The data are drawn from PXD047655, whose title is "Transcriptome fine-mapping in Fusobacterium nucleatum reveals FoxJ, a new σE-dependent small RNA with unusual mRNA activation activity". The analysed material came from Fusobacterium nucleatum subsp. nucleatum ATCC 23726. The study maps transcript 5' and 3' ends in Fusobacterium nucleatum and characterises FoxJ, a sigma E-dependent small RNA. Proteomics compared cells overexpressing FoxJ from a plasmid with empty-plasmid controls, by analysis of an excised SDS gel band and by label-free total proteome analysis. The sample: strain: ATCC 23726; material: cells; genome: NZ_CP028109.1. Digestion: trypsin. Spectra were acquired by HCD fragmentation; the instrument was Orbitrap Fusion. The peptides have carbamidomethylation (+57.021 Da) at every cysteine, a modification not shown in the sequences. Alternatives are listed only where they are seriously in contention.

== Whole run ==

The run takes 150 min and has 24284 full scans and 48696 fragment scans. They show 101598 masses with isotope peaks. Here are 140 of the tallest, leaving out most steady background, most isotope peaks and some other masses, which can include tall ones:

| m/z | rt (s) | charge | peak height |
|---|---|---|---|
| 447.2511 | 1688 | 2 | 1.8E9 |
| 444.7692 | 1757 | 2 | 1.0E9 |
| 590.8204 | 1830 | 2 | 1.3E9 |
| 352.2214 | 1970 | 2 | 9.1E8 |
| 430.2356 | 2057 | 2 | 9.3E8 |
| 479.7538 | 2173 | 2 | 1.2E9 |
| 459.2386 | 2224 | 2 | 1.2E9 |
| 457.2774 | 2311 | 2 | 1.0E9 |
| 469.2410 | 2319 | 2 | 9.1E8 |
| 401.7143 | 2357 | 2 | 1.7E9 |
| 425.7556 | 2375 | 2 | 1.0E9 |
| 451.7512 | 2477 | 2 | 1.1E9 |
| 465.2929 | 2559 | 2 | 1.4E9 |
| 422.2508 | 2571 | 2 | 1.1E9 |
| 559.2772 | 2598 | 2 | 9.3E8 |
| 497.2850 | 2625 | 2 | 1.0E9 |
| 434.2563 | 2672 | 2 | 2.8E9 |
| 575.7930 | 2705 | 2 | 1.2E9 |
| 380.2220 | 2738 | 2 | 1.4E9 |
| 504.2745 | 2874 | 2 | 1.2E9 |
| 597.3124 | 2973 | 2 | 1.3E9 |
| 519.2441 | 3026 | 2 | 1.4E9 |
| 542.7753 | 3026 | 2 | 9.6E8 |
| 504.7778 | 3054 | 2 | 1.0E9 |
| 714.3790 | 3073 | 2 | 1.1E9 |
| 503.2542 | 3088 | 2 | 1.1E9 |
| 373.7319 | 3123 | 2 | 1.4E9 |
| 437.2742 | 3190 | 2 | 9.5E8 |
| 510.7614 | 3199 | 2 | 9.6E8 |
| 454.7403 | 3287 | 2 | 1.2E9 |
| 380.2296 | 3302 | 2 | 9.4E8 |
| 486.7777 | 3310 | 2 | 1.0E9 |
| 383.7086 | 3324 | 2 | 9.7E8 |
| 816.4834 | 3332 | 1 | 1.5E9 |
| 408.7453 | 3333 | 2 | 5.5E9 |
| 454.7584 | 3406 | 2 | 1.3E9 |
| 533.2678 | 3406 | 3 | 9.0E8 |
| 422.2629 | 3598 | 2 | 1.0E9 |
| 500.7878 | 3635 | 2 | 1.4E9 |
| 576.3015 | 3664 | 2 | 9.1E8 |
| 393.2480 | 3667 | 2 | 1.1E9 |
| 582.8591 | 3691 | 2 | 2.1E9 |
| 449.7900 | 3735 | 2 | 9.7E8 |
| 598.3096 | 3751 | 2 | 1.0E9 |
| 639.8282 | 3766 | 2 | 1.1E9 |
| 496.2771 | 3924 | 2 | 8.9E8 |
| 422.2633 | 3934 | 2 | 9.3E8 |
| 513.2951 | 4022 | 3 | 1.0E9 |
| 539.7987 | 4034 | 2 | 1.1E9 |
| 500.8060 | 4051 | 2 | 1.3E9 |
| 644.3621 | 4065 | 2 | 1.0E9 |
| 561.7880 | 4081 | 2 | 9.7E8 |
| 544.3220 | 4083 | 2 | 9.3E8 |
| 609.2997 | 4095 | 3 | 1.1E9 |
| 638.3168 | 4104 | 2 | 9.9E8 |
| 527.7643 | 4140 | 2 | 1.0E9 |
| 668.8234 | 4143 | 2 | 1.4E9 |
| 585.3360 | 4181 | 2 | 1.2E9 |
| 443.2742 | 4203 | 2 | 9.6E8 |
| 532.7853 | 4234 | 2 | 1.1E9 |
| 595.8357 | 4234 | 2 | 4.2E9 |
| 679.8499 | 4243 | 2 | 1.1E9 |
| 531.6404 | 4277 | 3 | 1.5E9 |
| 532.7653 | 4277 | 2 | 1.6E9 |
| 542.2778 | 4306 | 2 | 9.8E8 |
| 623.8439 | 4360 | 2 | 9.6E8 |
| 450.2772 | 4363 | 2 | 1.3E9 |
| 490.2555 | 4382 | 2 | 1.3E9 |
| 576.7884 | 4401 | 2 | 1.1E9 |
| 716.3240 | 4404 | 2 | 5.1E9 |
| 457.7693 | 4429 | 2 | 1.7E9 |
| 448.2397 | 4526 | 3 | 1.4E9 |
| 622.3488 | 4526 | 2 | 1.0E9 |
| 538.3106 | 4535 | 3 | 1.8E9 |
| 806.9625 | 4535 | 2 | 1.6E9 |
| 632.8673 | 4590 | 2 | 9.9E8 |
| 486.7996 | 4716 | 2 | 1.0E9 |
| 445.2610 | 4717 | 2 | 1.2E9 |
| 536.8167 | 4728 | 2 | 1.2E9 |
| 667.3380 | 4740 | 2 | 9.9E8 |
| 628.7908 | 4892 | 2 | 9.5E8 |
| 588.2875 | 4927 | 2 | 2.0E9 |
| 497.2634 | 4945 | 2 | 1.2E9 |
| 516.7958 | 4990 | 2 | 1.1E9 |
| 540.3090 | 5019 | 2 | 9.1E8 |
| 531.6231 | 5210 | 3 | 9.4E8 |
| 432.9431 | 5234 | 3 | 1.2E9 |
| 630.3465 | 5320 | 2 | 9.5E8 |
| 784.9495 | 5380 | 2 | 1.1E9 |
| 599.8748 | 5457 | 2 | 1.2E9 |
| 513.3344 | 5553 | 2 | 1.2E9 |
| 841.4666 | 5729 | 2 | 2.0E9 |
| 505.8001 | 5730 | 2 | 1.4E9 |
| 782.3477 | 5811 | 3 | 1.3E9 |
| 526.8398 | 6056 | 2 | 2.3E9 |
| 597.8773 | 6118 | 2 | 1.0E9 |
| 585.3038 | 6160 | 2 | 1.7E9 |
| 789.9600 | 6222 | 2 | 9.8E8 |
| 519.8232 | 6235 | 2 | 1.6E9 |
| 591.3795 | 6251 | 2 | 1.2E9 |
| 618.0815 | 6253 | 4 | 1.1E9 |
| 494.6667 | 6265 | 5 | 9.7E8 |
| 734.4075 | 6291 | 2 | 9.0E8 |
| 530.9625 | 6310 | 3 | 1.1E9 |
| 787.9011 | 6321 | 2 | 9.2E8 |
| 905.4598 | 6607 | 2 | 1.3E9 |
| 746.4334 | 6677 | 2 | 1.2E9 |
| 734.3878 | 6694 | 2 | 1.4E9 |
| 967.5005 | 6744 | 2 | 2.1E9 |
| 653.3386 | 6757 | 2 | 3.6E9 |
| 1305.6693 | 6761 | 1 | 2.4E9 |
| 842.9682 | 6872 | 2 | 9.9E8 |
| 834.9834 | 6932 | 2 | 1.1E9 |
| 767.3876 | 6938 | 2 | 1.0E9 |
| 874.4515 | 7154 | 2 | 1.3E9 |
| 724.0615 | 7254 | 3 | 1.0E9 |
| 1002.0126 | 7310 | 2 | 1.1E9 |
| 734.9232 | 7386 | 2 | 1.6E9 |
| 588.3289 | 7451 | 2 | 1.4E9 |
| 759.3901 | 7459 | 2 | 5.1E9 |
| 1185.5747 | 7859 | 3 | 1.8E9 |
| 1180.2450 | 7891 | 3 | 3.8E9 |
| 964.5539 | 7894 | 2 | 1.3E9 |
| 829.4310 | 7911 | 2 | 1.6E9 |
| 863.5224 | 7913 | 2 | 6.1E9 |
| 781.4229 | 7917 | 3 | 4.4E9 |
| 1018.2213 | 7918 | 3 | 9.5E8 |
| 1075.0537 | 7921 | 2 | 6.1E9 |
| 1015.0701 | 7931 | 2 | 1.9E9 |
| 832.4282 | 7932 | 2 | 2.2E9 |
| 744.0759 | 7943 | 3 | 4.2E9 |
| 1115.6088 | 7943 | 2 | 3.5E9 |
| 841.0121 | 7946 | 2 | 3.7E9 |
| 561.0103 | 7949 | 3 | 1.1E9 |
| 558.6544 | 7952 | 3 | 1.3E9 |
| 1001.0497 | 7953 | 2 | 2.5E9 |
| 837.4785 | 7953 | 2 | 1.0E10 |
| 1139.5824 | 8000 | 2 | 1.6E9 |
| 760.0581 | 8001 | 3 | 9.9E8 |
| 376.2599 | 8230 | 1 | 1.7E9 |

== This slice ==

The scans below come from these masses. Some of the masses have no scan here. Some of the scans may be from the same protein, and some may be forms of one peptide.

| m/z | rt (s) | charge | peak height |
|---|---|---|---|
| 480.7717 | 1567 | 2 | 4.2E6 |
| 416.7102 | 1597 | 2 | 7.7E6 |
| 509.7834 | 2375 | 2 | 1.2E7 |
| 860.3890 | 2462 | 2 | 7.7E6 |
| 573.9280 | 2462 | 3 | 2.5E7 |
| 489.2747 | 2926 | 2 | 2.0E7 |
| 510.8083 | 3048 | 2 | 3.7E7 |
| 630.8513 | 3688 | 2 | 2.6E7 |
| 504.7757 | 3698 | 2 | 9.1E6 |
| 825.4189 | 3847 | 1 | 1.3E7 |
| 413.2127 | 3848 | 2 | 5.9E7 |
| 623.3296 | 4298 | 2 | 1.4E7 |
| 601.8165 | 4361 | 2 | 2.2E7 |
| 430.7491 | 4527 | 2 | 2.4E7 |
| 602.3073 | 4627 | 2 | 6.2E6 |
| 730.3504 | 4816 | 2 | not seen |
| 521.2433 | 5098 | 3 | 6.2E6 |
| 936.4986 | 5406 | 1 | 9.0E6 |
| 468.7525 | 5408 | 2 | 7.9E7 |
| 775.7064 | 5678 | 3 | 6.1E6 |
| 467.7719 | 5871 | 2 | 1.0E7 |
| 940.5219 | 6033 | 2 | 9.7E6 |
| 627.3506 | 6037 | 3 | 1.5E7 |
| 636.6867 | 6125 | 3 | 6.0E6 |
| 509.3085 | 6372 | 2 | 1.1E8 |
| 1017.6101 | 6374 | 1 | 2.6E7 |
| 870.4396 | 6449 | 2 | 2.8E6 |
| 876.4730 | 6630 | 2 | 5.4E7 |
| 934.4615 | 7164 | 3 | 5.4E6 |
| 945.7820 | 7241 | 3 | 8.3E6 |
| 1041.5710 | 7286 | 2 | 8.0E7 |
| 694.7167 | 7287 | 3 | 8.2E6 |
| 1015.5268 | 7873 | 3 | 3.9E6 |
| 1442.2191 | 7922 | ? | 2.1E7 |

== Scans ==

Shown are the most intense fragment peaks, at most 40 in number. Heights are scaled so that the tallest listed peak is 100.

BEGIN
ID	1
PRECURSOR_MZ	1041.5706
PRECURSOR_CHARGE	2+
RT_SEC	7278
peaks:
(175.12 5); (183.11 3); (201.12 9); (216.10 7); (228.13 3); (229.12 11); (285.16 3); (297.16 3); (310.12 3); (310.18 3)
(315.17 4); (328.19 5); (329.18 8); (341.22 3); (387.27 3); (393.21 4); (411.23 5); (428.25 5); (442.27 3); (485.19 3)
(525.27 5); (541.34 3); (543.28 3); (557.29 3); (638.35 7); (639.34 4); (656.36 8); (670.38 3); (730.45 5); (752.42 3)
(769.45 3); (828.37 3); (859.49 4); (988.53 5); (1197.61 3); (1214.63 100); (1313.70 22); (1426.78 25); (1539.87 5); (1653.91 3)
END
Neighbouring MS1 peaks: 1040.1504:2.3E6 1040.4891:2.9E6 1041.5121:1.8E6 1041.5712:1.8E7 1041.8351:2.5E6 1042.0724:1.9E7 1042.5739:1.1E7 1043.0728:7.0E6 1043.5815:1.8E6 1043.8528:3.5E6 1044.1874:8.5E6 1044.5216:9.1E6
Matches: {"EVVTNILVPEEELTEIVR": "99%"}
Assignments: y1 at 175.12, a2 at 201.12, internal-TN at 216.10, internal-NI at 228.13, b2 at 229.12, internal-VTN-H2O at 297.16, b3-H2O at 310.18, internal-VTN at 315.17, b3 at 328.19, internal-TNI at 329.18, internal-NIL at 341.22, y3 at 387.27, b4-H2O at 411.23, internal-VTNI at 428.25, internal-TNIL at 442.27, internal-PEEE at 485.19, b5-H2O at 525.27, b5 at 543.28, b6-H2O at 638.35, b6 at 656.36, y6 at 730.45, b7-NH3 at 752.42, b7 at 769.45, y7 at 859.49, y8 at 988.53, y10-NH3 at 1197.61, y10 at 1214.63, y11 at 1313.70, y12 at 1426.78, y13 at 1539.87, y14 at 1653.91

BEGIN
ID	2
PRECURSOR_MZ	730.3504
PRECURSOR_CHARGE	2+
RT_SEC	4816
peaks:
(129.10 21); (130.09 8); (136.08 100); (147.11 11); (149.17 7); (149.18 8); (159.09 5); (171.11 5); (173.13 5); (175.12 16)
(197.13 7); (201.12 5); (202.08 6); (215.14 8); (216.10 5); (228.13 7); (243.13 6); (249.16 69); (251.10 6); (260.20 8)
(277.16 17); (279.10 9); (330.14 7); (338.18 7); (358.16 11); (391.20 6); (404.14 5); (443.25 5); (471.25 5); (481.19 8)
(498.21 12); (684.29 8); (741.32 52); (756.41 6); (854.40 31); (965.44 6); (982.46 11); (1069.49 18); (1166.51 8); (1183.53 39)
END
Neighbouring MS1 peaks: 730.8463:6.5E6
Matches: {"YINSQLGWCYR": "85%"}
Assignments: immonium Y at 136.08, immonium W at 159.09, internal-LG at 171.11, y1 at 175.12, internal-NS at 202.08, internal-SQ at 216.10, internal-IN at 228.13, a2 at 249.16, b2 at 277.16, internal-NSQ at 330.14, y2 at 338.18, b3 at 391.20, internal-GWC at 404.14, y3-NH3 at 481.19, y3 at 498.21, y4 at 684.29, y5 at 741.32, y6 at 854.40, y7-NH3 at 965.44, y7 at 982.46, y8 at 1069.49, y9-NH3 at 1166.51, y9 at 1183.53

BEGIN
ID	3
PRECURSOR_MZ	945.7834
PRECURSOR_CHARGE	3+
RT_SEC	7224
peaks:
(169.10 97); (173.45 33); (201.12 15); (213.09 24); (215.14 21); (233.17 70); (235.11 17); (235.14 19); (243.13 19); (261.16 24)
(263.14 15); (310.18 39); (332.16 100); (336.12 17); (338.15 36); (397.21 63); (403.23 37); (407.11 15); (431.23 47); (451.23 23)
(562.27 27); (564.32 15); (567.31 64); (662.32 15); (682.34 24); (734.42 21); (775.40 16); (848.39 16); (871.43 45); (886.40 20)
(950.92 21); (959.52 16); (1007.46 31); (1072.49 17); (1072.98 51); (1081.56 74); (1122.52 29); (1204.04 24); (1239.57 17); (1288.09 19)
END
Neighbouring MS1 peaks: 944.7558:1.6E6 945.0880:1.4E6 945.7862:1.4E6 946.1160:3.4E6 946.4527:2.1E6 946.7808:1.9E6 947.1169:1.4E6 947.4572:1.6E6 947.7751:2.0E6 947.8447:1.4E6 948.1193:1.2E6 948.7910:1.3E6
Matches: {"LFPAYVMLEMEATREENEN[+0.9840]GISYK": "98%"}
Assignments: a2 at 233.17, b2 at 261.16, y2 at 310.18, internal-PAY at 332.16, y3 at 397.21, internal-PAYV at 431.23, internal-PAYVM at 562.27, y5 at 567.31, y6 at 682.34, y15(2+) at 886.40, y16(2+) at 950.92, y17(2+) at 1007.46, y18(2+) at 1072.98, y19(2+) at 1122.52, y20(2+) at 1204.04, y21(2+) at 1239.57, y22(2+) at 1288.09

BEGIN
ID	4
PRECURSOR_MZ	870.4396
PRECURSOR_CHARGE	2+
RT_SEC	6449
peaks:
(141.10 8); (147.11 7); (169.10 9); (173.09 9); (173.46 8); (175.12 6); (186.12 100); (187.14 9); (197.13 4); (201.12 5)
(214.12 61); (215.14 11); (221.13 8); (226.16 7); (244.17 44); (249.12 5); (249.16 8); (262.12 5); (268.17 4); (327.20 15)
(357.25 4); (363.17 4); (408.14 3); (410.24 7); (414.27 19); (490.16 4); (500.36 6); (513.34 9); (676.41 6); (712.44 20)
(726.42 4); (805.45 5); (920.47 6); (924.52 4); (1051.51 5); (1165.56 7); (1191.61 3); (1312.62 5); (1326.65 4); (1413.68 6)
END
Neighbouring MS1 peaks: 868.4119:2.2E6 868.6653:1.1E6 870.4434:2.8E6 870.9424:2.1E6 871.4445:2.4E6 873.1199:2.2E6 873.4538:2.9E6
Matches: {"NVITFNMDEYVGLPK": "99%"}
Assignments: y1 at 147.11, a2 at 186.12, internal-IT-CO at 187.14, internal-IT-H2O at 197.13, b2 at 214.12, internal-IT at 215.14, internal-TF-CO at 221.13, y2-H2O at 226.16, y2 at 244.17, internal-TF at 249.12, internal-FN at 262.12, internal-GLP at 268.17, b3 at 327.20, y3 at 357.25, internal-TFN at 363.17, internal-DEY at 408.14, b4-H2O at 410.24, y4 at 414.27, internal-NMDE at 490.16, y5 at 513.34, y6 at 676.41, y7 at 805.45, y8 at 920.47, y9 at 1051.51, y10 at 1165.56, y11 at 1312.62, y12 at 1413.68

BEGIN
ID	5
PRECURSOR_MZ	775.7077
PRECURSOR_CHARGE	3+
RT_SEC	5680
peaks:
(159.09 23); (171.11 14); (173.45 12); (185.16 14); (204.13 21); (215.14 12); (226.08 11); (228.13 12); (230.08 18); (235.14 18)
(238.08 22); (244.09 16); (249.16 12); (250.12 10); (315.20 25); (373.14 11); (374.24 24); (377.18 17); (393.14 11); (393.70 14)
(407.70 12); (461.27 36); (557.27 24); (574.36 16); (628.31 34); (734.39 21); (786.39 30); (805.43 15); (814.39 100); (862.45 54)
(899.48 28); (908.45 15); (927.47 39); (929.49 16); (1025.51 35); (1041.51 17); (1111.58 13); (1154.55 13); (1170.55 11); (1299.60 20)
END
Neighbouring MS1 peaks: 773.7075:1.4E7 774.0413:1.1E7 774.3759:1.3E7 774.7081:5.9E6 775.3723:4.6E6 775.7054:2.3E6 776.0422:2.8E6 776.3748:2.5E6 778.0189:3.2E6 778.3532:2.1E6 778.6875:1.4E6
Matches: {"LGRDDAWINEEYGACLSGLGK as its M+1 isotope": "99%"}
Assignments: immonium W at 159.09, b2 at 171.11, y2 at 204.13, internal-NE-H2O at 226.08, internal-IN at 228.13, internal-NE at 244.09, internal-NEE at 373.14, y4 at 374.24, b7(2+) at 407.70, y5 at 461.27, b5 at 557.27, y6 at 574.36, b6 at 628.31, y7 at 734.39, a7 at 786.39, y8 at 805.43, b7 at 814.39, y9 at 862.45, a8 at 899.48, b8 at 927.47, y10 at 1025.51, b9 at 1041.51, y11 at 1154.55, b10 at 1170.55, b11 at 1299.60

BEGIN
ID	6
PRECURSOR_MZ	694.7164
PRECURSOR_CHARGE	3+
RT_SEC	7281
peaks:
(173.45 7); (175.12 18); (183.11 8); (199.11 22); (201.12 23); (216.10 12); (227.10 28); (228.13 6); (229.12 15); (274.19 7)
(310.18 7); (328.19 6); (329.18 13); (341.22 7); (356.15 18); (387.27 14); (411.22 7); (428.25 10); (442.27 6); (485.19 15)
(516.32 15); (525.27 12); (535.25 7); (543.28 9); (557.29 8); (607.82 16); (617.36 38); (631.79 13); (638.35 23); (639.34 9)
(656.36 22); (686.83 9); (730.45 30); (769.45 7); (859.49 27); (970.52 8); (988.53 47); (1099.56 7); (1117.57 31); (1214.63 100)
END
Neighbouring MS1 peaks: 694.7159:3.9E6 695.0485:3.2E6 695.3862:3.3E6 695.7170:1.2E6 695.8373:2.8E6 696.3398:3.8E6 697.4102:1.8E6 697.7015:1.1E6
Same neutral mass as scan 1, in a different charge state and at about the same time. Recurring here: that scan's b6, b7, y1, y3, y6, y7, y8 and y10.
Matches: {"EVVTNILVPEEELTEIVR": "99%"}
Assignments: y1 at 175.12, internal-PE-CO at 199.11, a2 at 201.12, internal-TN at 216.10, internal-PE at 227.10, internal-NI at 228.13, b2 at 229.12, y2 at 274.19, b3-H2O at 310.18, b3 at 328.19, internal-TNI at 329.18, internal-NIL at 341.22, internal-PEE at 356.15, y3 at 387.27, b4-H2O at 411.22, internal-VTNI at 428.25, internal-TNIL at 442.27, internal-PEEE at 485.19, y4 at 516.32, b5-H2O at 525.27, b5 at 543.28, y10(2+) at 607.82, y5 at 617.36, b6-H2O at 638.35, b6 at 656.36, y6 at 730.45, b7 at 769.45, y7 at 859.49, y8-H2O at 970.52, y8 at 988.53, y9-H2O at 1099.56, y9 at 1117.57, y10 at 1214.63

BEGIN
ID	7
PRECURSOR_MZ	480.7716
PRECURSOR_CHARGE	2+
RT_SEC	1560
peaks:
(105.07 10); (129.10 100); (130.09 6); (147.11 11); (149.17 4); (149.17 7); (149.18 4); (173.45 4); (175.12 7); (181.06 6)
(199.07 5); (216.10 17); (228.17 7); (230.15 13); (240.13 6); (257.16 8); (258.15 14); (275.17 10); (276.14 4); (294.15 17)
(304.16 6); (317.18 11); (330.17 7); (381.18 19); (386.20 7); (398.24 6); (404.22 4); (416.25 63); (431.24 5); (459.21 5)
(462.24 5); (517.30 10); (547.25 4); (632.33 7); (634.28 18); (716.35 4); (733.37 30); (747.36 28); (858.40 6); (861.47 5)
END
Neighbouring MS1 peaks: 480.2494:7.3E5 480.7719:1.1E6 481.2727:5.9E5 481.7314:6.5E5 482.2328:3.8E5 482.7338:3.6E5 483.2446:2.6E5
Matches: {"VKTDLEQK": "99%"}
Assignments: y1-H2O at 129.10, y1-NH3 at 130.09, y1 at 147.11, b2 at 228.17, y2-H2O at 257.16, y2-NH3 at 258.15, y2 at 275.17, internal-TDL at 330.17, y3-H2O at 386.20, y3 at 404.22, y7(2+) at 431.24, internal-TDLE at 459.21, y4 at 517.30, y5 at 632.33, y6-NH3 at 716.35, y6 at 733.37, y7 at 861.47

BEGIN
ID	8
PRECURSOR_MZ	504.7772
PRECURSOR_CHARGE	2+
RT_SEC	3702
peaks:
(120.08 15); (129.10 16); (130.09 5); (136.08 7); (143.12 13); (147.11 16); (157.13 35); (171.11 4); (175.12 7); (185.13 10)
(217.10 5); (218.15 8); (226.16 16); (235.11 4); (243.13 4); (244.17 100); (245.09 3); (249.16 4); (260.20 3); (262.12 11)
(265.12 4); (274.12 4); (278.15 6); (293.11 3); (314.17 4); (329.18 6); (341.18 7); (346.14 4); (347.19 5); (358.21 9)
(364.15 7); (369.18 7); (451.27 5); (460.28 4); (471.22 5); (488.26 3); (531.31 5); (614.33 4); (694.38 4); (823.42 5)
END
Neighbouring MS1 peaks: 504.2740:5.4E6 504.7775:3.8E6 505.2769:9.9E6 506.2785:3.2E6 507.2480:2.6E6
Matches: {"AIEYALEAK as its M+1 isotope": "99%"}
Assignments: y1-H2O at 129.10, y1-NH3 at 130.09, immonium Y at 136.08, y1 at 147.11, a2 at 157.13, b2 at 185.13, y2 at 218.15, b3 at 314.17, y3-H2O at 329.18, internal-EYA-H2O at 346.14, y3 at 347.19, internal-EYA at 364.15, y4 at 460.28, y5 at 531.31, y6 at 694.38, y7 at 823.42

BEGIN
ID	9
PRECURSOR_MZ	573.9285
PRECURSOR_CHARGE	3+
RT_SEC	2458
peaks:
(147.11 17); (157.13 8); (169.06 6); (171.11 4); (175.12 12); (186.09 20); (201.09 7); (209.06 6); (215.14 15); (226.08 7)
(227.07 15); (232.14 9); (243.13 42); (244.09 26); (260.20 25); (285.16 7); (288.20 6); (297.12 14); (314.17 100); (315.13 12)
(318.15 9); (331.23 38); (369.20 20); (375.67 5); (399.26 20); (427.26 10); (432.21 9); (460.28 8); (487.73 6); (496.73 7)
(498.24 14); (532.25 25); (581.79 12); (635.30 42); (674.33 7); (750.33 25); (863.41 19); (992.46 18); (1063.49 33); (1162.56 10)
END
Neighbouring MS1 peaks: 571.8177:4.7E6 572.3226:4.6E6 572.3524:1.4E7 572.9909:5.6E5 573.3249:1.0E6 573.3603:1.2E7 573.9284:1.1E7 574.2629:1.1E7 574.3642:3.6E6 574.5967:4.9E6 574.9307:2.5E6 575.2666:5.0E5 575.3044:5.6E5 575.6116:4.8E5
Matches: {"DQEGQVAEIDHEHGR": "99%"}
Assignments: internal-VA at 171.11, y1 at 175.12, internal-GQ at 186.09, internal-AE at 201.09, internal-EI-CO at 215.14, b2-H2O at 226.08, b2-NH3 at 227.07, y2 at 232.14, internal-EI at 243.13, b2 at 244.09, internal-GQV at 285.16, internal-QEG-H2O at 297.12, internal-AEI at 314.17, internal-QEG at 315.13, y5(2+) at 318.15, y3 at 369.20, y6(2+) at 375.67, y7(2+) at 432.21, y8-H2O(2+) at 487.73, y8(2+) at 496.73, y4 at 498.24, y9(2+) at 532.25, y10(2+) at 581.79, y5 at 635.30, y12(2+) at 674.33, y6 at 750.33, y7 at 863.41, y8 at 992.46, y9 at 1063.49, y10 at 1162.56

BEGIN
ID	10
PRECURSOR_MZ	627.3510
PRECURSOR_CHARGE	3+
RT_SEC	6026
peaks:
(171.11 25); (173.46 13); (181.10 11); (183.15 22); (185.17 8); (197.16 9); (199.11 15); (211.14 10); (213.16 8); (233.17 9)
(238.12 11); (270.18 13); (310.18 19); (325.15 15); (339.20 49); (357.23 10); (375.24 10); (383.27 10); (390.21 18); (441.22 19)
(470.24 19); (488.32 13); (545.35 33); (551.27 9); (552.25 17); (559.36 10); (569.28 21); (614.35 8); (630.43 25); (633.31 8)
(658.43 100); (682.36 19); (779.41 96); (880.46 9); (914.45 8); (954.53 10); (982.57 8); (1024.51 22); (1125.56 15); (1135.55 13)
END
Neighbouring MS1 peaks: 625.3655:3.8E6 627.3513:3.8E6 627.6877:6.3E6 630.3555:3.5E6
Matches: {"KFVLGLPTGSTPLQMYK": "99%"}
Assignments: internal-LG at 171.11, internal-PT-H2O at 181.10, internal-LP-CO at 183.15, internal-VL-CO at 185.17, internal-PT at 199.11, internal-LP at 211.14, internal-VL at 213.16, internal-VLG at 270.18, y2 at 310.18, internal-PLQ at 339.20, b3-H2O at 357.23, b3 at 375.24, internal-VLGL at 383.27, y6(2+) at 390.21, y3 at 441.22, internal-PLQM at 470.24, b4 at 488.32, b5 at 545.35, y4-H2O at 551.27, y4-NH3 at 552.25, y4 at 569.28, a6 at 630.43, internal-PLQMY at 633.31, b6 at 658.43, y5 at 682.36, y6 at 779.41, y7 at 880.46, b10-H2O at 982.57, y9 at 1024.51, y10 at 1125.56

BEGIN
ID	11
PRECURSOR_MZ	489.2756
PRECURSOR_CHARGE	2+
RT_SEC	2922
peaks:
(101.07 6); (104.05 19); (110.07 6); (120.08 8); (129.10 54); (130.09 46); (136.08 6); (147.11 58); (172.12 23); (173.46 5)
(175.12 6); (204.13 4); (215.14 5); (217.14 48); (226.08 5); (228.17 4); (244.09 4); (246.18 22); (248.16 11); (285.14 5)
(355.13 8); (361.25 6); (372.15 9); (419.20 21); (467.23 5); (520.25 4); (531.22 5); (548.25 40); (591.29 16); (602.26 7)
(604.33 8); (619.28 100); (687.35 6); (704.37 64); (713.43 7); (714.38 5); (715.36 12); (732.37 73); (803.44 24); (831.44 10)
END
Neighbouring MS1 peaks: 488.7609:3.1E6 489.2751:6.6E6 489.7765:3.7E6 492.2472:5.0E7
Matches: {"RFDEAIVK": "99%"}
Assignments: immonium F at 120.08, y1-H2O at 129.10, y1-NH3 at 130.09, y1 at 147.11, y2-H2O at 228.17, y2 at 246.18, b3 at 419.20, a4 at 520.25, b4-NH3 at 531.22, b4 at 548.25, a5 at 591.29, b5-NH3 at 602.26, b5 at 619.28, a6 at 704.37, b6 at 732.37, a7 at 803.44, b7 at 831.44

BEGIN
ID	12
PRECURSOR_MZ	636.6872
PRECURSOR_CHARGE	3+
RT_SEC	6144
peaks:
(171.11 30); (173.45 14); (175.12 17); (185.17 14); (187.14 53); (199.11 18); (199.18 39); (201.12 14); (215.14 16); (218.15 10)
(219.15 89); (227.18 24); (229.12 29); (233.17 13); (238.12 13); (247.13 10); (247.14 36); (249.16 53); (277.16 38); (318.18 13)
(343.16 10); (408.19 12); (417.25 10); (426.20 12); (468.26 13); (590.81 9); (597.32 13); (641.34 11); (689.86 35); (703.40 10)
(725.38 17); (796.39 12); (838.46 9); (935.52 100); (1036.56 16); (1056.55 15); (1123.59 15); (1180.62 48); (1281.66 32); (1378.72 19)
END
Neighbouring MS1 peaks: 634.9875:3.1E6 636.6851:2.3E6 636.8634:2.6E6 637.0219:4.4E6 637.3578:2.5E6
Matches: {"FVLGLPTGSTPLQMYKR": "99%"}
Assignments: internal-LG at 171.11, y1 at 175.12, internal-PT at 199.11, a2 at 219.15, b2 at 247.14, internal-PTGS at 343.16, b4 at 417.25, y7(2+) at 468.26, y10(2+) at 590.81, y4 at 597.32, y11(2+) at 641.34, y12(2+) at 689.86, y5 at 725.38, y6 at 838.46, y7 at 935.52, y8 at 1036.56, y9 at 1123.59, y10 at 1180.62, y11 at 1281.66, y12 at 1378.72

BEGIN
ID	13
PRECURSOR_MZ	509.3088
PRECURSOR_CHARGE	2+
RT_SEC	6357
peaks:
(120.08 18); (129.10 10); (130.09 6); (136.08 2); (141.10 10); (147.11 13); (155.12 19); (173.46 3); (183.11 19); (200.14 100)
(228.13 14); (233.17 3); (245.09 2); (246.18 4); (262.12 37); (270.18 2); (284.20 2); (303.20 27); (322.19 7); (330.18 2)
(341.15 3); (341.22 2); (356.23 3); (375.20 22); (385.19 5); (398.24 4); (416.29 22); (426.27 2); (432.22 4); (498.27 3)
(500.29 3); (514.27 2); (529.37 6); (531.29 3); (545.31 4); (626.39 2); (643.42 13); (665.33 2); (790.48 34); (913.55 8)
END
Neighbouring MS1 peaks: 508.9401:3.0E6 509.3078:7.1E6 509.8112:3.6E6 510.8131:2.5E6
Matches: {"NIFNIIGVK": "99%"}
Assignments: immonium F at 120.08, y1-H2O at 129.10, y1-NH3 at 130.09, y1 at 147.11, a2 at 200.14, b2 at 228.13, y2 at 246.18, internal-FN at 262.12, internal-IGV at 270.18, internal-IIG at 284.20, y3 at 303.20, internal-NII at 341.22, b3 at 375.20, internal-NIIG at 398.24, y4 at 416.29, y5 at 529.37, y6-NH3 at 626.39, y6 at 643.42, y7 at 790.48

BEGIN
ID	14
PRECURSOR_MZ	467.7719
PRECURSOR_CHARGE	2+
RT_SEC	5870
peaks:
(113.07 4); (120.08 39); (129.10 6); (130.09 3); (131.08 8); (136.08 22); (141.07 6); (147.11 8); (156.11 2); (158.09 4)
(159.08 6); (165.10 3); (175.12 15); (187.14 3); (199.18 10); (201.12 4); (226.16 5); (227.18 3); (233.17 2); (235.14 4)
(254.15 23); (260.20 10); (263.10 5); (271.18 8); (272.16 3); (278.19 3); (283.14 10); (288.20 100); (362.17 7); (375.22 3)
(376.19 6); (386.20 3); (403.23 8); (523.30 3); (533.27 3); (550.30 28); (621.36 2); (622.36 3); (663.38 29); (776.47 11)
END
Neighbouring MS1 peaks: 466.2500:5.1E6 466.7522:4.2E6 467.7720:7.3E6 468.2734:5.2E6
Matches: {"GTLLFDLR": "99%"}
Assignments: immonium F at 120.08, a2 at 131.08, b2-H2O at 141.07, y1-NH3 at 158.09, b2 at 159.08, y1 at 175.12, internal-LL-CO at 199.18, internal-LL at 227.18, b3-H2O at 254.15, internal-FD at 263.10, y2-NH3 at 271.18, b3 at 272.16, y2 at 288.20, internal-LFD at 376.19, y3-NH3 at 386.20, y3 at 403.23, y4-NH3 at 533.27, y4 at 550.30, y5 at 663.38, y6 at 776.47

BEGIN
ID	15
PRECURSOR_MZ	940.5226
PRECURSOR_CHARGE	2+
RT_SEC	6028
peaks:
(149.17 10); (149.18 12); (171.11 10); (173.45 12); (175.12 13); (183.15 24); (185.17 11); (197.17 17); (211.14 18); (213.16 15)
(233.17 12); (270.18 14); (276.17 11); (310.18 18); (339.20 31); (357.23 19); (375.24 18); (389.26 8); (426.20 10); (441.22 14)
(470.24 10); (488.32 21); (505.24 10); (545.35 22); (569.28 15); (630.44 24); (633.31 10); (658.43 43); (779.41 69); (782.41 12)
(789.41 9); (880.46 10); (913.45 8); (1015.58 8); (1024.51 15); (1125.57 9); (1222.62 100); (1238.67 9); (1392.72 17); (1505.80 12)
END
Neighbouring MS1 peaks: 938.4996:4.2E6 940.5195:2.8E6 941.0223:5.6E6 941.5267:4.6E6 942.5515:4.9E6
The same neutral mass as scan 10, at another charge and at about the same time. Recurring here: that scan's b6, y2, y3, y4, y6, y7, y9 and y10.
Matches: {"KFVLGLPTGSTPLQMYK": "99%"}
Assignments: internal-LG at 171.11, internal-LP-CO at 183.15, internal-VL-CO at 185.17, internal-LP at 211.14, internal-VL at 213.16, internal-VLG at 270.18, b2 at 276.17, y2 at 310.18, internal-PLQ at 339.20, b3-H2O at 357.23, b3 at 375.24, y3 at 441.22, internal-PLQM at 470.24, b4 at 488.32, b5 at 545.35, y4 at 569.28, a6 at 630.44, internal-PLQMY at 633.31, b6 at 658.43, y6 at 779.41, y7 at 880.46, y9 at 1024.51, y10 at 1125.57, y11 at 1222.62, y13 at 1392.72, y14 at 1505.80

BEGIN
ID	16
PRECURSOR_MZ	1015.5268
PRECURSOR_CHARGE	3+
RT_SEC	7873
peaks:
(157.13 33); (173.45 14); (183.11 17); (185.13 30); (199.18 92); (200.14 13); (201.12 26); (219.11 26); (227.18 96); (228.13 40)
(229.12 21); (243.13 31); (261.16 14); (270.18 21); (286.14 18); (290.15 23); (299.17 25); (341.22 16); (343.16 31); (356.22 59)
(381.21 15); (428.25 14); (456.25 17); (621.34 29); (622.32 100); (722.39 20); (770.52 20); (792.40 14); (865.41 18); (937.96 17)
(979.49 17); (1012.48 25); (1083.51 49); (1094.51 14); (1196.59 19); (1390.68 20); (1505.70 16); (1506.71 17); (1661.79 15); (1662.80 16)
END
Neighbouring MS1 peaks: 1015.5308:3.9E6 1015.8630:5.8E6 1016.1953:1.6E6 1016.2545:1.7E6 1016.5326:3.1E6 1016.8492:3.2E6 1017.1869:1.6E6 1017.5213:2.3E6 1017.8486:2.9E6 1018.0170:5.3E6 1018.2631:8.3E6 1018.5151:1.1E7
Matches: {"ILEVGGIDLFLGGVGVDGHIAFNEPGSSFK": "90%"}
Assignments: internal-IA-CO at 157.13, internal-IA at 185.13, a2 at 199.18, internal-EV-CO at 201.12, internal-AF at 219.11, b2 at 227.18, internal-GGI at 228.13, internal-EV at 229.12, internal-LE at 243.13, internal-LF at 261.16, internal-EVG at 286.14, internal-EVGG at 343.16, b3 at 356.22, y3 at 381.21, y6 at 622.32, y8 at 865.41, y19(2+) at 937.96, y9 at 1012.48, y10 at 1083.51, y11 at 1196.59, y13 at 1390.68, y14 at 1505.70, y14 iso1 at 1506.71, y16 at 1661.79, y16 iso1 at 1662.80

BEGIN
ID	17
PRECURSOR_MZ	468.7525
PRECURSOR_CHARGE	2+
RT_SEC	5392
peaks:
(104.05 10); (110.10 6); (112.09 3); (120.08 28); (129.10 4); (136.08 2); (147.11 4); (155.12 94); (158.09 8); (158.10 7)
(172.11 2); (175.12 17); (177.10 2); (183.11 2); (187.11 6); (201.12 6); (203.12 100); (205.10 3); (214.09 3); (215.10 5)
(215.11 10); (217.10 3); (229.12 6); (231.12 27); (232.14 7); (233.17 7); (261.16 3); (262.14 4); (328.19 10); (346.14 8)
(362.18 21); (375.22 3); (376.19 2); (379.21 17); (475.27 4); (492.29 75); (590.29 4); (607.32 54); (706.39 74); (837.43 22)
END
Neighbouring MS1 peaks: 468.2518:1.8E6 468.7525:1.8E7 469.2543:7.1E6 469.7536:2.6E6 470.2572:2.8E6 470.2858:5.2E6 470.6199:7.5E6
Matches: {"VMVDIFGR": "99%"}
Assignments: immonium M at 104.05, immonium R-NH3 at 112.09, immonium F at 120.08, y1-NH3 at 158.09, y1 at 175.12, internal-FG-CO at 177.10, internal-VD-CO at 187.11, internal-DI-CO at 201.12, a2 at 203.12, internal-FG at 205.10, internal-VD at 215.10, y2-NH3 at 215.11, internal-DI at 229.12, b2 at 231.12, y2 at 232.14, internal-IF-CO at 233.17, internal-IF at 261.16, internal-VDI at 328.19, internal-MVD at 346.14, y3-NH3 at 362.18, internal-DIF at 376.19, y3 at 379.21, y4-NH3 at 475.27, y4 at 492.29, y5-NH3 at 590.29, y5 at 607.32, y6 at 706.39, y7 at 837.43

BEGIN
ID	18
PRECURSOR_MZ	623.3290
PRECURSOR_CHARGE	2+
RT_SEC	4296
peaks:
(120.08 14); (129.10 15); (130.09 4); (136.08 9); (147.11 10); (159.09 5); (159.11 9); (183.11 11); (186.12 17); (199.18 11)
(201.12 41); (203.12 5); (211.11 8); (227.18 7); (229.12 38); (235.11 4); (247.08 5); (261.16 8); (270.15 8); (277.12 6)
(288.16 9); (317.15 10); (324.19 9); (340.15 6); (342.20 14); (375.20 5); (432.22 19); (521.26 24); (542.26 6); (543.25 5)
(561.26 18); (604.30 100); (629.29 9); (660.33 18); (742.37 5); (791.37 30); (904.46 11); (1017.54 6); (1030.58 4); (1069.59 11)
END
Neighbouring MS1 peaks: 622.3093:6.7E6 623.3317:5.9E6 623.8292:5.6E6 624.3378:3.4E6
Matches: {"EVLIMVEGNNK": "99%"}
Assignments: y1-H2O at 129.10, y1-NH3 at 130.09, y1 at 147.11, internal-LI-CO at 199.18, a2 at 201.12, b2-H2O at 211.11, internal-LI at 227.18, b2 at 229.12, y2 at 261.16, b3-H2O at 324.19, b3 at 342.20, y3 at 375.20, y4 at 432.22, y5-H2O at 543.25, y5 at 561.26, y6 at 660.33, y7 at 791.37, y8 at 904.46, y9 at 1017.54

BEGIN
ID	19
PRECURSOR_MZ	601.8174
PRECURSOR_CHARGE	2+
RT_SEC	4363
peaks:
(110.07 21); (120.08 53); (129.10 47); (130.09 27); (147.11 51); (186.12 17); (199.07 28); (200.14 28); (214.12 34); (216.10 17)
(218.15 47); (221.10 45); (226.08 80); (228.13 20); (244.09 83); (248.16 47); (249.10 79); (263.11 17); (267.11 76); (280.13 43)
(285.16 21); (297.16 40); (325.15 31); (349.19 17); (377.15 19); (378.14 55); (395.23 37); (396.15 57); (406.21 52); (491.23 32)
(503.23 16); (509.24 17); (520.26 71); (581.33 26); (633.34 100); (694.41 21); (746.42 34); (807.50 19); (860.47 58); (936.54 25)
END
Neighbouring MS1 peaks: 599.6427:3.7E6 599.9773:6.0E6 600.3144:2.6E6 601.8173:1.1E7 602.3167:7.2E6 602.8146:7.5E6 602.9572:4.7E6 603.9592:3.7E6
Matches: {"ENVNILNGMAK": "90%"}
Assignments: y1-H2O at 129.10, y1-NH3 at 130.09, y1 at 147.11, internal-NV-CO at 186.12, y2-H2O at 200.14, internal-NV at 214.12, a2 at 216.10, y2 at 218.15, b2-H2O at 226.08, internal-NI at 228.13, b2 at 244.09, internal-LNG at 285.16, b3-H2O at 325.15, y3 at 349.19, y4 at 406.21, y5-NH3 at 503.23, y5 at 520.26, y6 at 633.34, y7 at 746.42, y8 at 860.47
Another precursor seems to contribute: EHEIISVFTK/2 at m/z 601.82, with y2 at 248.16, b2 at 267.11, y3 at 395.23, b3 at 396.15, b4 at 509.24, y5 at 581.33, y6 at 694.41, y7 at 807.50, y8 at 936.54

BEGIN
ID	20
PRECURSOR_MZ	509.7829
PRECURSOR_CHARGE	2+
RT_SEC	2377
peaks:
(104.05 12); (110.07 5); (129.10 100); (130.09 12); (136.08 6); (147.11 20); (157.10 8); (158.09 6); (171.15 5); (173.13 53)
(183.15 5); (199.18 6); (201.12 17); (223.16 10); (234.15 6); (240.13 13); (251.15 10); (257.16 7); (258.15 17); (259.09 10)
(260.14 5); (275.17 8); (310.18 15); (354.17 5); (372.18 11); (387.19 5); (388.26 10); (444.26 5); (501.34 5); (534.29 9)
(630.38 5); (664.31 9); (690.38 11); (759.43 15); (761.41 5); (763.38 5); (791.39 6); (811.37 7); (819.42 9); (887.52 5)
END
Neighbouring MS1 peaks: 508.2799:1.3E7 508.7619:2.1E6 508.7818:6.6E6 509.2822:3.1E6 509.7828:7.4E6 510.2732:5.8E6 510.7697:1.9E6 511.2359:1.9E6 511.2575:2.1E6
Matches: {"MKEEILQK": "99%"}
Assignments: immonium M at 104.05, y1-H2O at 129.10, y1-NH3 at 130.09, y1 at 147.11, y2-H2O at 257.16, y2-NH3 at 258.15, b2 at 260.14, y2 at 275.17, internal-EEI-H2O at 354.17, internal-EEI at 372.18, y3 at 388.26, y7(2+) at 444.26, y4 at 501.34, y5 at 630.38, y6 at 759.43, y7 at 887.52
Another precursor seems to contribute: SLEGVANTTK/2 at m/z 510.27, with b2 at 201.12, b4 at 387.19, y5 at 534.29, y7 at 690.38, y8 at 819.42

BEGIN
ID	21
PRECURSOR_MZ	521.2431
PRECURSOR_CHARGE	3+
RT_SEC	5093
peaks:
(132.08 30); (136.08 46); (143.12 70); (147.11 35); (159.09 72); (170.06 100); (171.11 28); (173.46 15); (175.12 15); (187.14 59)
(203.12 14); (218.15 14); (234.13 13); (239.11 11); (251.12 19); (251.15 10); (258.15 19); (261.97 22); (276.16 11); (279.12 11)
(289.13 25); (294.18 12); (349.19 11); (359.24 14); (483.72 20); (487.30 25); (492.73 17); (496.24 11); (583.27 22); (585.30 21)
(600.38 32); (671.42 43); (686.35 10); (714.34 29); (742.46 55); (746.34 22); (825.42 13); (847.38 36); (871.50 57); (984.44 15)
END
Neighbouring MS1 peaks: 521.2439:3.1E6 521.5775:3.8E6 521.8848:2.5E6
Matches: {"WFMIHTYSGYEK": "99%"}
Assignments: immonium Y at 136.08, y1 at 147.11, immonium W at 159.09, y2-H2O at 258.15, y2 at 276.16, y8-H2O(2+) at 483.72, y8(2+) at 492.73, y4 at 496.24, y5 at 583.27, y6 at 746.34, y7 at 847.38, y8 at 984.44

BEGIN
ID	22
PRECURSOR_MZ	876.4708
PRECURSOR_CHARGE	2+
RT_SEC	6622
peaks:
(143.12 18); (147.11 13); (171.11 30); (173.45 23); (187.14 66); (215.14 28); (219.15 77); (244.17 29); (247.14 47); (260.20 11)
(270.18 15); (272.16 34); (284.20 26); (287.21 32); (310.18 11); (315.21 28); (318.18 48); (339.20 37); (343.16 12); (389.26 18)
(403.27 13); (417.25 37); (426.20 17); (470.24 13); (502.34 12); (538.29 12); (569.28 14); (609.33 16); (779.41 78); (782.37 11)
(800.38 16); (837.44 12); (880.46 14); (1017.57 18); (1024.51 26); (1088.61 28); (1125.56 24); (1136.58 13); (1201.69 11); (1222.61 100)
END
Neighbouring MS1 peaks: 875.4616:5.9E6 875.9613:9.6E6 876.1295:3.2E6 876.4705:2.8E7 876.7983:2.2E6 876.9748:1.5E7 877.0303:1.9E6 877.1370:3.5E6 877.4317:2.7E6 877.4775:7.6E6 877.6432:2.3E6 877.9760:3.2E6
Against scan 15, the neutral mass is about 128.10 Da lighter. Shared peaks include scan 15's y2, y4, y6, y7, y9, y10 and y11. Shifted by that mass: that scan's b5 to 417.25 (b4 here).
Matches: {"FVLGLPTGSTPLQMYK": "99%"}
Assignments: internal-LG-CO at 143.12, y1 at 147.11, internal-LG at 171.11, a2 at 219.15, b2 at 247.14, internal-VLG at 270.18, internal-LGL at 284.20, y2 at 310.18, internal-PLQ at 339.20, internal-PTGS at 343.16, a4 at 389.26, b4 at 417.25, internal-PLQM at 470.24, y4 at 569.28, y6 at 779.41, y7 at 880.46, y9 at 1024.51, y10 at 1125.56, y11 at 1222.61
Another precursor seems to contribute: TIGLETGELDIAYDIK/2 at m/z 875.96, with b2 at 215.14, y2 at 260.20, b3 at 272.16, y4 at 538.29, y5 at 609.33, y7 at 837.44

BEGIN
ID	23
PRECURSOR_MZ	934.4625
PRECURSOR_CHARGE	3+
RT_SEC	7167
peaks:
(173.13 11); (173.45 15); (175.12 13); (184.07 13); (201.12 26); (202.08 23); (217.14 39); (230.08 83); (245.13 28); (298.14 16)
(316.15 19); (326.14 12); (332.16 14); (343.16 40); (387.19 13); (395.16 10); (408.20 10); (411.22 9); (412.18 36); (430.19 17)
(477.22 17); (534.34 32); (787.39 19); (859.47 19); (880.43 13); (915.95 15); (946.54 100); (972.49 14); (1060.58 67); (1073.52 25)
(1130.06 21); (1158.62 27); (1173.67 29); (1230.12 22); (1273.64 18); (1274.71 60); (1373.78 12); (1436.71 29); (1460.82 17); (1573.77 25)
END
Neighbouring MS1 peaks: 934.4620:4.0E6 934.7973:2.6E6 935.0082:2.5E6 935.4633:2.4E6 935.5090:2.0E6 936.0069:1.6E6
Matches: {"NDISLLSDIAWHYDALDRNEEALK": "99%"}
Assignments: internal-IS-CO at 173.13, internal-IS at 201.12, a2 at 202.08, b2 at 230.08, internal-DIS-H2O at 298.14, internal-DIS at 316.15, b3-NH3 at 326.14, b3 at 343.16, internal-SDIA at 387.19, b4-H2O at 412.18, b4 at 430.19, y13(2+) at 787.39, y7 at 859.47, y14(2+) at 880.43, y15(2+) at 915.95, y16(2+) at 972.49, y18(2+) at 1073.52, y19(2+) at 1130.06, y10 at 1158.62, y21(2+) at 1230.12, y11 at 1273.64, y12 at 1436.71, y13 at 1573.77

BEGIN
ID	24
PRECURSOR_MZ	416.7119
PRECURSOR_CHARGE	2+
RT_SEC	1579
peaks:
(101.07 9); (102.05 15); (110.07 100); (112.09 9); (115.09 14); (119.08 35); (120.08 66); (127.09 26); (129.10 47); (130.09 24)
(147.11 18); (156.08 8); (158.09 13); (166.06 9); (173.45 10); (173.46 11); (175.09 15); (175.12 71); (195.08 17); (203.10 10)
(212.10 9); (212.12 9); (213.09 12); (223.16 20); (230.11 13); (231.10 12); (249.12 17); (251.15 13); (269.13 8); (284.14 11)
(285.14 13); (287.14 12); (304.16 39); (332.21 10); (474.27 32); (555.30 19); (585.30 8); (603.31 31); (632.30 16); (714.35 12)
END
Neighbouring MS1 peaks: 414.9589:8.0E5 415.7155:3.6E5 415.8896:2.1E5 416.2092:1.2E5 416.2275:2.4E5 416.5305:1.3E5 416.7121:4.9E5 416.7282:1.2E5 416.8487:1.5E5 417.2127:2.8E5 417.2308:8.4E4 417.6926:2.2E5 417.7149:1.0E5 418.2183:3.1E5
Matches: {"TQEGIER": "98%"}
Assignments: immonium Q at 101.07, immonium E at 102.05, immonium R-NH3 at 112.09, y1-NH3 at 158.09, y1 at 175.12, b2-H2O at 212.10, b2-NH3 at 213.09, b2 at 230.11, y2-NH3 at 287.14, y2 at 304.16, y4 at 474.27, y5-H2O at 585.30, y5 at 603.31, y6-NH3 at 714.35

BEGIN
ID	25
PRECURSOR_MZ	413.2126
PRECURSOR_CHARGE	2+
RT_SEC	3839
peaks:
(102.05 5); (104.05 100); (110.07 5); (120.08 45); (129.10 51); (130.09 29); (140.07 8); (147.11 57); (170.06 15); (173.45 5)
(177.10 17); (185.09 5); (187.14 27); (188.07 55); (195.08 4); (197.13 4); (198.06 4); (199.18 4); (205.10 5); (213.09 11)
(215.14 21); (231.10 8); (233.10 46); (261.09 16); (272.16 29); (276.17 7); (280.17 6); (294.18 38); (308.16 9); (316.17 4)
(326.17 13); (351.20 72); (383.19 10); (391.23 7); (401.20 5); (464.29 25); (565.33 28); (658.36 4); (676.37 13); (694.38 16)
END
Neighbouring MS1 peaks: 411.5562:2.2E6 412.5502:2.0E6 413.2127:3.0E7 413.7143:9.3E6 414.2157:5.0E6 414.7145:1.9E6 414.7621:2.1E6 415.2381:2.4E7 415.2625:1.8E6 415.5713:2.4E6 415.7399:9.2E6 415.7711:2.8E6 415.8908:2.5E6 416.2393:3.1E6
Matches: {"METLGFK": "99%"}
Assignments: immonium E at 102.05, immonium M at 104.05, immonium F at 120.08, y1-H2O at 129.10, y1-NH3 at 130.09, y1 at 147.11, internal-GF-CO at 177.10, internal-TL-CO at 187.14, internal-TL-H2O at 197.13, internal-GF at 205.10, internal-ET-H2O at 213.09, internal-TL at 215.14, internal-ET at 231.10, a2 at 233.10, b2 at 261.09, internal-TLG at 272.16, y2-H2O at 276.17, y2 at 294.18, y3 at 351.20, internal-ETLG at 401.20, y4 at 464.29, y5 at 565.33, y6-H2O at 676.37, y6 at 694.38

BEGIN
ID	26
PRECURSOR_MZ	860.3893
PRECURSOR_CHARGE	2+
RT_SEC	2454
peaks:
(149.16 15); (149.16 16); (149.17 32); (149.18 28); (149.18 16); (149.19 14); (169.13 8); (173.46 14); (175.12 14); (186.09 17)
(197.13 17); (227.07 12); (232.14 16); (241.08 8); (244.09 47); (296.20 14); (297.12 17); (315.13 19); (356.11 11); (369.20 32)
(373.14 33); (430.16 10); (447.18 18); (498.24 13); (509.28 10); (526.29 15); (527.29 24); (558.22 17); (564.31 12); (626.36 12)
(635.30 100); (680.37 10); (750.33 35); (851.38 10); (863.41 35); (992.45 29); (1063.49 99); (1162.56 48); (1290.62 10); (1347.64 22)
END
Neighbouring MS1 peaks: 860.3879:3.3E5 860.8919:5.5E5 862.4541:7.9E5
The same neutral mass as scan 9, in a different charge state and at about the same time. The peaks in common include that scan's y3, y4, y5, y6, y7, y8, y9 and y10.
Matches: {"DQEGQVAEIDHEHGR": "99%"}
Assignments: y1 at 175.12, internal-GQ at 186.09, b2-NH3 at 227.07, y2 at 232.14, b2 at 244.09, internal-QEG-H2O at 297.12, internal-QEG at 315.13, b3-NH3 at 356.11, y3 at 369.20, b3 at 373.14, b4 at 430.16, y4 at 498.24, b5 at 558.22, y5 at 635.30, y6 at 750.33, prec-H2O(2+) at 851.38, y7 at 863.41, y8 at 992.45, y9 at 1063.49, y10 at 1162.56, y11 at 1290.62, y12 at 1347.64

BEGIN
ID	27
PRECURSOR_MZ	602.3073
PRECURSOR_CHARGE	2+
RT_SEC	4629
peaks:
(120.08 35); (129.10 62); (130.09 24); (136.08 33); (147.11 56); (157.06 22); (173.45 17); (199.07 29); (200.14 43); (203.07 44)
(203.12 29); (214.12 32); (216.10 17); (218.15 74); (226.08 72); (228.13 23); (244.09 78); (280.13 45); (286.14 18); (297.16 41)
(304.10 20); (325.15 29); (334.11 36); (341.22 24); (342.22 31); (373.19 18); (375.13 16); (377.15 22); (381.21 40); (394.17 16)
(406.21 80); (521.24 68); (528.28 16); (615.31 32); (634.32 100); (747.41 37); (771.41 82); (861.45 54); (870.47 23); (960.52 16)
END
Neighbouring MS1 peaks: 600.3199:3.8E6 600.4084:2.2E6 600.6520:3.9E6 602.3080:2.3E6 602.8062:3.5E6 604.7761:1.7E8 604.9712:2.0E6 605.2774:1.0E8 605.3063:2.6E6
Compared with scan 19, this peptide measures about 0.98 Da heavier. Recurring here: that scan's b2, y1, y2 and y4. Shifted by that mass: scan 19's y5 to 521.24, y6 to 634.32, y7 to 747.41, y8 to 861.45.
Matches: {"ENVNILN[+0.9840]GMAK": "99%"}
Assignments: y1-H2O at 129.10, y1-NH3 at 130.09, y1 at 147.11, y2-H2O at 200.14, internal-NV at 214.12, a2 at 216.10, y2 at 218.15, b2-H2O at 226.08, internal-NI at 228.13, b2 at 244.09, internal-LN[+0.9840]G at 286.14, internal-N[+0.9840]GM at 304.10, b3-H2O at 325.15, internal-NIL at 341.22, internal-N[+0.9840]GMA at 375.13, y4 at 406.21, y5 at 521.24, y6 at 634.32, y7 at 747.41, y8 at 861.45, y9 at 960.52

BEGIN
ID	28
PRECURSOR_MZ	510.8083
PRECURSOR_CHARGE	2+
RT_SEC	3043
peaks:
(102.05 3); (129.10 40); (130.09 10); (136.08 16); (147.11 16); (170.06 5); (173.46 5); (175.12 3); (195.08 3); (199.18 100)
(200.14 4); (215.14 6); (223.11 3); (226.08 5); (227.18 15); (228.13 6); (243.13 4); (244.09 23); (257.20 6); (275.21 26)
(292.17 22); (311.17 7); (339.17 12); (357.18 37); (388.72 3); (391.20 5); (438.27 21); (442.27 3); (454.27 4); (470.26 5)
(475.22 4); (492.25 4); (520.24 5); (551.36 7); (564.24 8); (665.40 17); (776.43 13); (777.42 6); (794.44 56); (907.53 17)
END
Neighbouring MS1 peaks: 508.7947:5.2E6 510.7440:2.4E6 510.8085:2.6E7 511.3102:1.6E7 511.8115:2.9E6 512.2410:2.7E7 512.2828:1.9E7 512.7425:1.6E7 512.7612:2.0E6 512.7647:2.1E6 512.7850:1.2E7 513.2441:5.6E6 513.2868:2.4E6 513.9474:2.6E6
Matches: {"LIENLYKK": "99%"}
Assignments: immonium E at 102.05, y1-H2O at 129.10, y1-NH3 at 130.09, immonium Y at 136.08, y1 at 147.11, a2 at 199.18, internal-NL-CO at 200.14, internal-IE-CO at 215.14, internal-EN-H2O at 226.08, b2 at 227.18, internal-NL at 228.13, internal-IE at 243.13, internal-EN at 244.09, y2-H2O at 257.20, y2 at 275.21, internal-YK at 292.17, internal-IEN-H2O at 339.17, internal-IEN at 357.18, y6-H2O(2+) at 388.72, internal-NLY at 391.20, y3 at 438.27, a4 at 442.27, y7(2+) at 454.27, b4 at 470.26, internal-ENLY at 520.24, y4 at 551.36, y5 at 665.40, y6-H2O at 776.43, y6-NH3 at 777.42, y6 at 794.44, y7 at 907.53

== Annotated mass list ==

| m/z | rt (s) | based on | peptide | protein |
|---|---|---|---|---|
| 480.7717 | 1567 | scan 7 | VKTDLEQK | nusG |
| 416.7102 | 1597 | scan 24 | TQEGIER | Tetratricopeptide repeat protein (D5RA71) |
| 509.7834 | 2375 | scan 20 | MKEEILQK | Tetratricopeptide repeat protein (D5RA71) |
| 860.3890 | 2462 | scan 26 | DQEGQVAEIDHEHGR | nusG |
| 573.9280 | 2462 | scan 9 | DQEGQVAEIDHEHGR | nusG |
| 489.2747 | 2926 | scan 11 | RFDEAIVK | Tetratricopeptide repeat protein (D5RA71) |
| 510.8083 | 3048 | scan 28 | LIENLYKK | nagB |
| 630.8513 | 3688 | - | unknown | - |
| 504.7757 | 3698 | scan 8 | AIEYALEAK as its M+1 isotope | Tetratricopeptide repeat protein (D5RA71) |
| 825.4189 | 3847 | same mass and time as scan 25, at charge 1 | METLGFK | nusG |
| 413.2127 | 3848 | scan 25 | METLGFK | nusG |
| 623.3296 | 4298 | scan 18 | EVLIMVEGNNK | nagB |
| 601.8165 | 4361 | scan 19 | ENVNILNGMAK | nagB |
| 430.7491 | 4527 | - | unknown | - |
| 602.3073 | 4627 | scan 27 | ENVNILN[+0.9840]GMAK | nagB |
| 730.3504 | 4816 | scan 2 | YINSQLGWCYR | Tetratricopeptide repeat protein (D5RA71) |
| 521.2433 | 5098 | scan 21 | WFMIHTYSGYEK | nusG |
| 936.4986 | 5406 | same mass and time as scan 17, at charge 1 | VMVDIFGR | nusG |
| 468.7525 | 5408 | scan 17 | VMVDIFGR | nusG |
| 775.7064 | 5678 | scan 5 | LGRDDAWINEEYGACLSGLGK as its M+1 isotope | Tetratricopeptide repeat protein (D5RA71) |
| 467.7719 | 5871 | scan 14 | GTLLFDLR | Tetratricopeptide repeat protein (D5RA71) |
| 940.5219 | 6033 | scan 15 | KFVLGLPTGSTPLQMYK | nagB |
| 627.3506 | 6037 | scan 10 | KFVLGLPTGSTPLQMYK | nagB |
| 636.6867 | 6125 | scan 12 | FVLGLPTGSTPLQMYKR | nagB |
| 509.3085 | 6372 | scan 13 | NIFNIIGVK | nusG |
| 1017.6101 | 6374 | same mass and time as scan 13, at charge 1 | NIFNIIGVK | nusG |
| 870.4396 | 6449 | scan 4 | NVITFNMDEYVGLPK | nagB |
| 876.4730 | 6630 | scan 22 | FVLGLPTGSTPLQMYK | nagB |
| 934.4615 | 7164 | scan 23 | NDISLLSDIAWHYDALDRNEEALK | Tetratricopeptide repeat protein (D5RA71) |
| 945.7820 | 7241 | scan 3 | LFPAYVMLEMEATREENEN[+0.9840]GISYK | nusG |
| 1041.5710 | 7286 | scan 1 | EVVTNILVPEEELTEIVR | nusG |
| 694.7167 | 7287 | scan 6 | EVVTNILVPEEELTEIVR | nusG |
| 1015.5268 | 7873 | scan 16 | ILEVGGIDLFLGGVGVDGHIAFNEPGSSFK | nagB |
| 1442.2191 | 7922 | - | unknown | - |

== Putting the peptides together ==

- Scans 1, 3, 6, 7, 9, 13, 17, 21, 25 and 26: 8 peptides of Transcription termination/antitermination protein NusG (nusG, D5RF69). These scans cover residues 9-20, 22-54, 64-87, 122-130, 155-169 and 172-179 of its 193 residues.
- Scans 2, 5, 8, 11, 14, 20, 23 and 24: 8 peptides of Tetratricopeptide repeat protein (HMPREF0397_0106, D5RA71). These scans cover residues 1-8, 129-137, 298-305, 386-409, 417-437, 460-470, 577-583 and 678-685 of its 800 residues.
- Scans 4, 10, 12, 15, 16, 18, 19, 22, 27 and 28: 8 peptides of Glucosamine-6-phosphate deaminase (nagB, Q8REG1). These scans cover residues 33-50, 64-78, 101-111, 124-153, 197-207 and 267-274 of its 274 residues.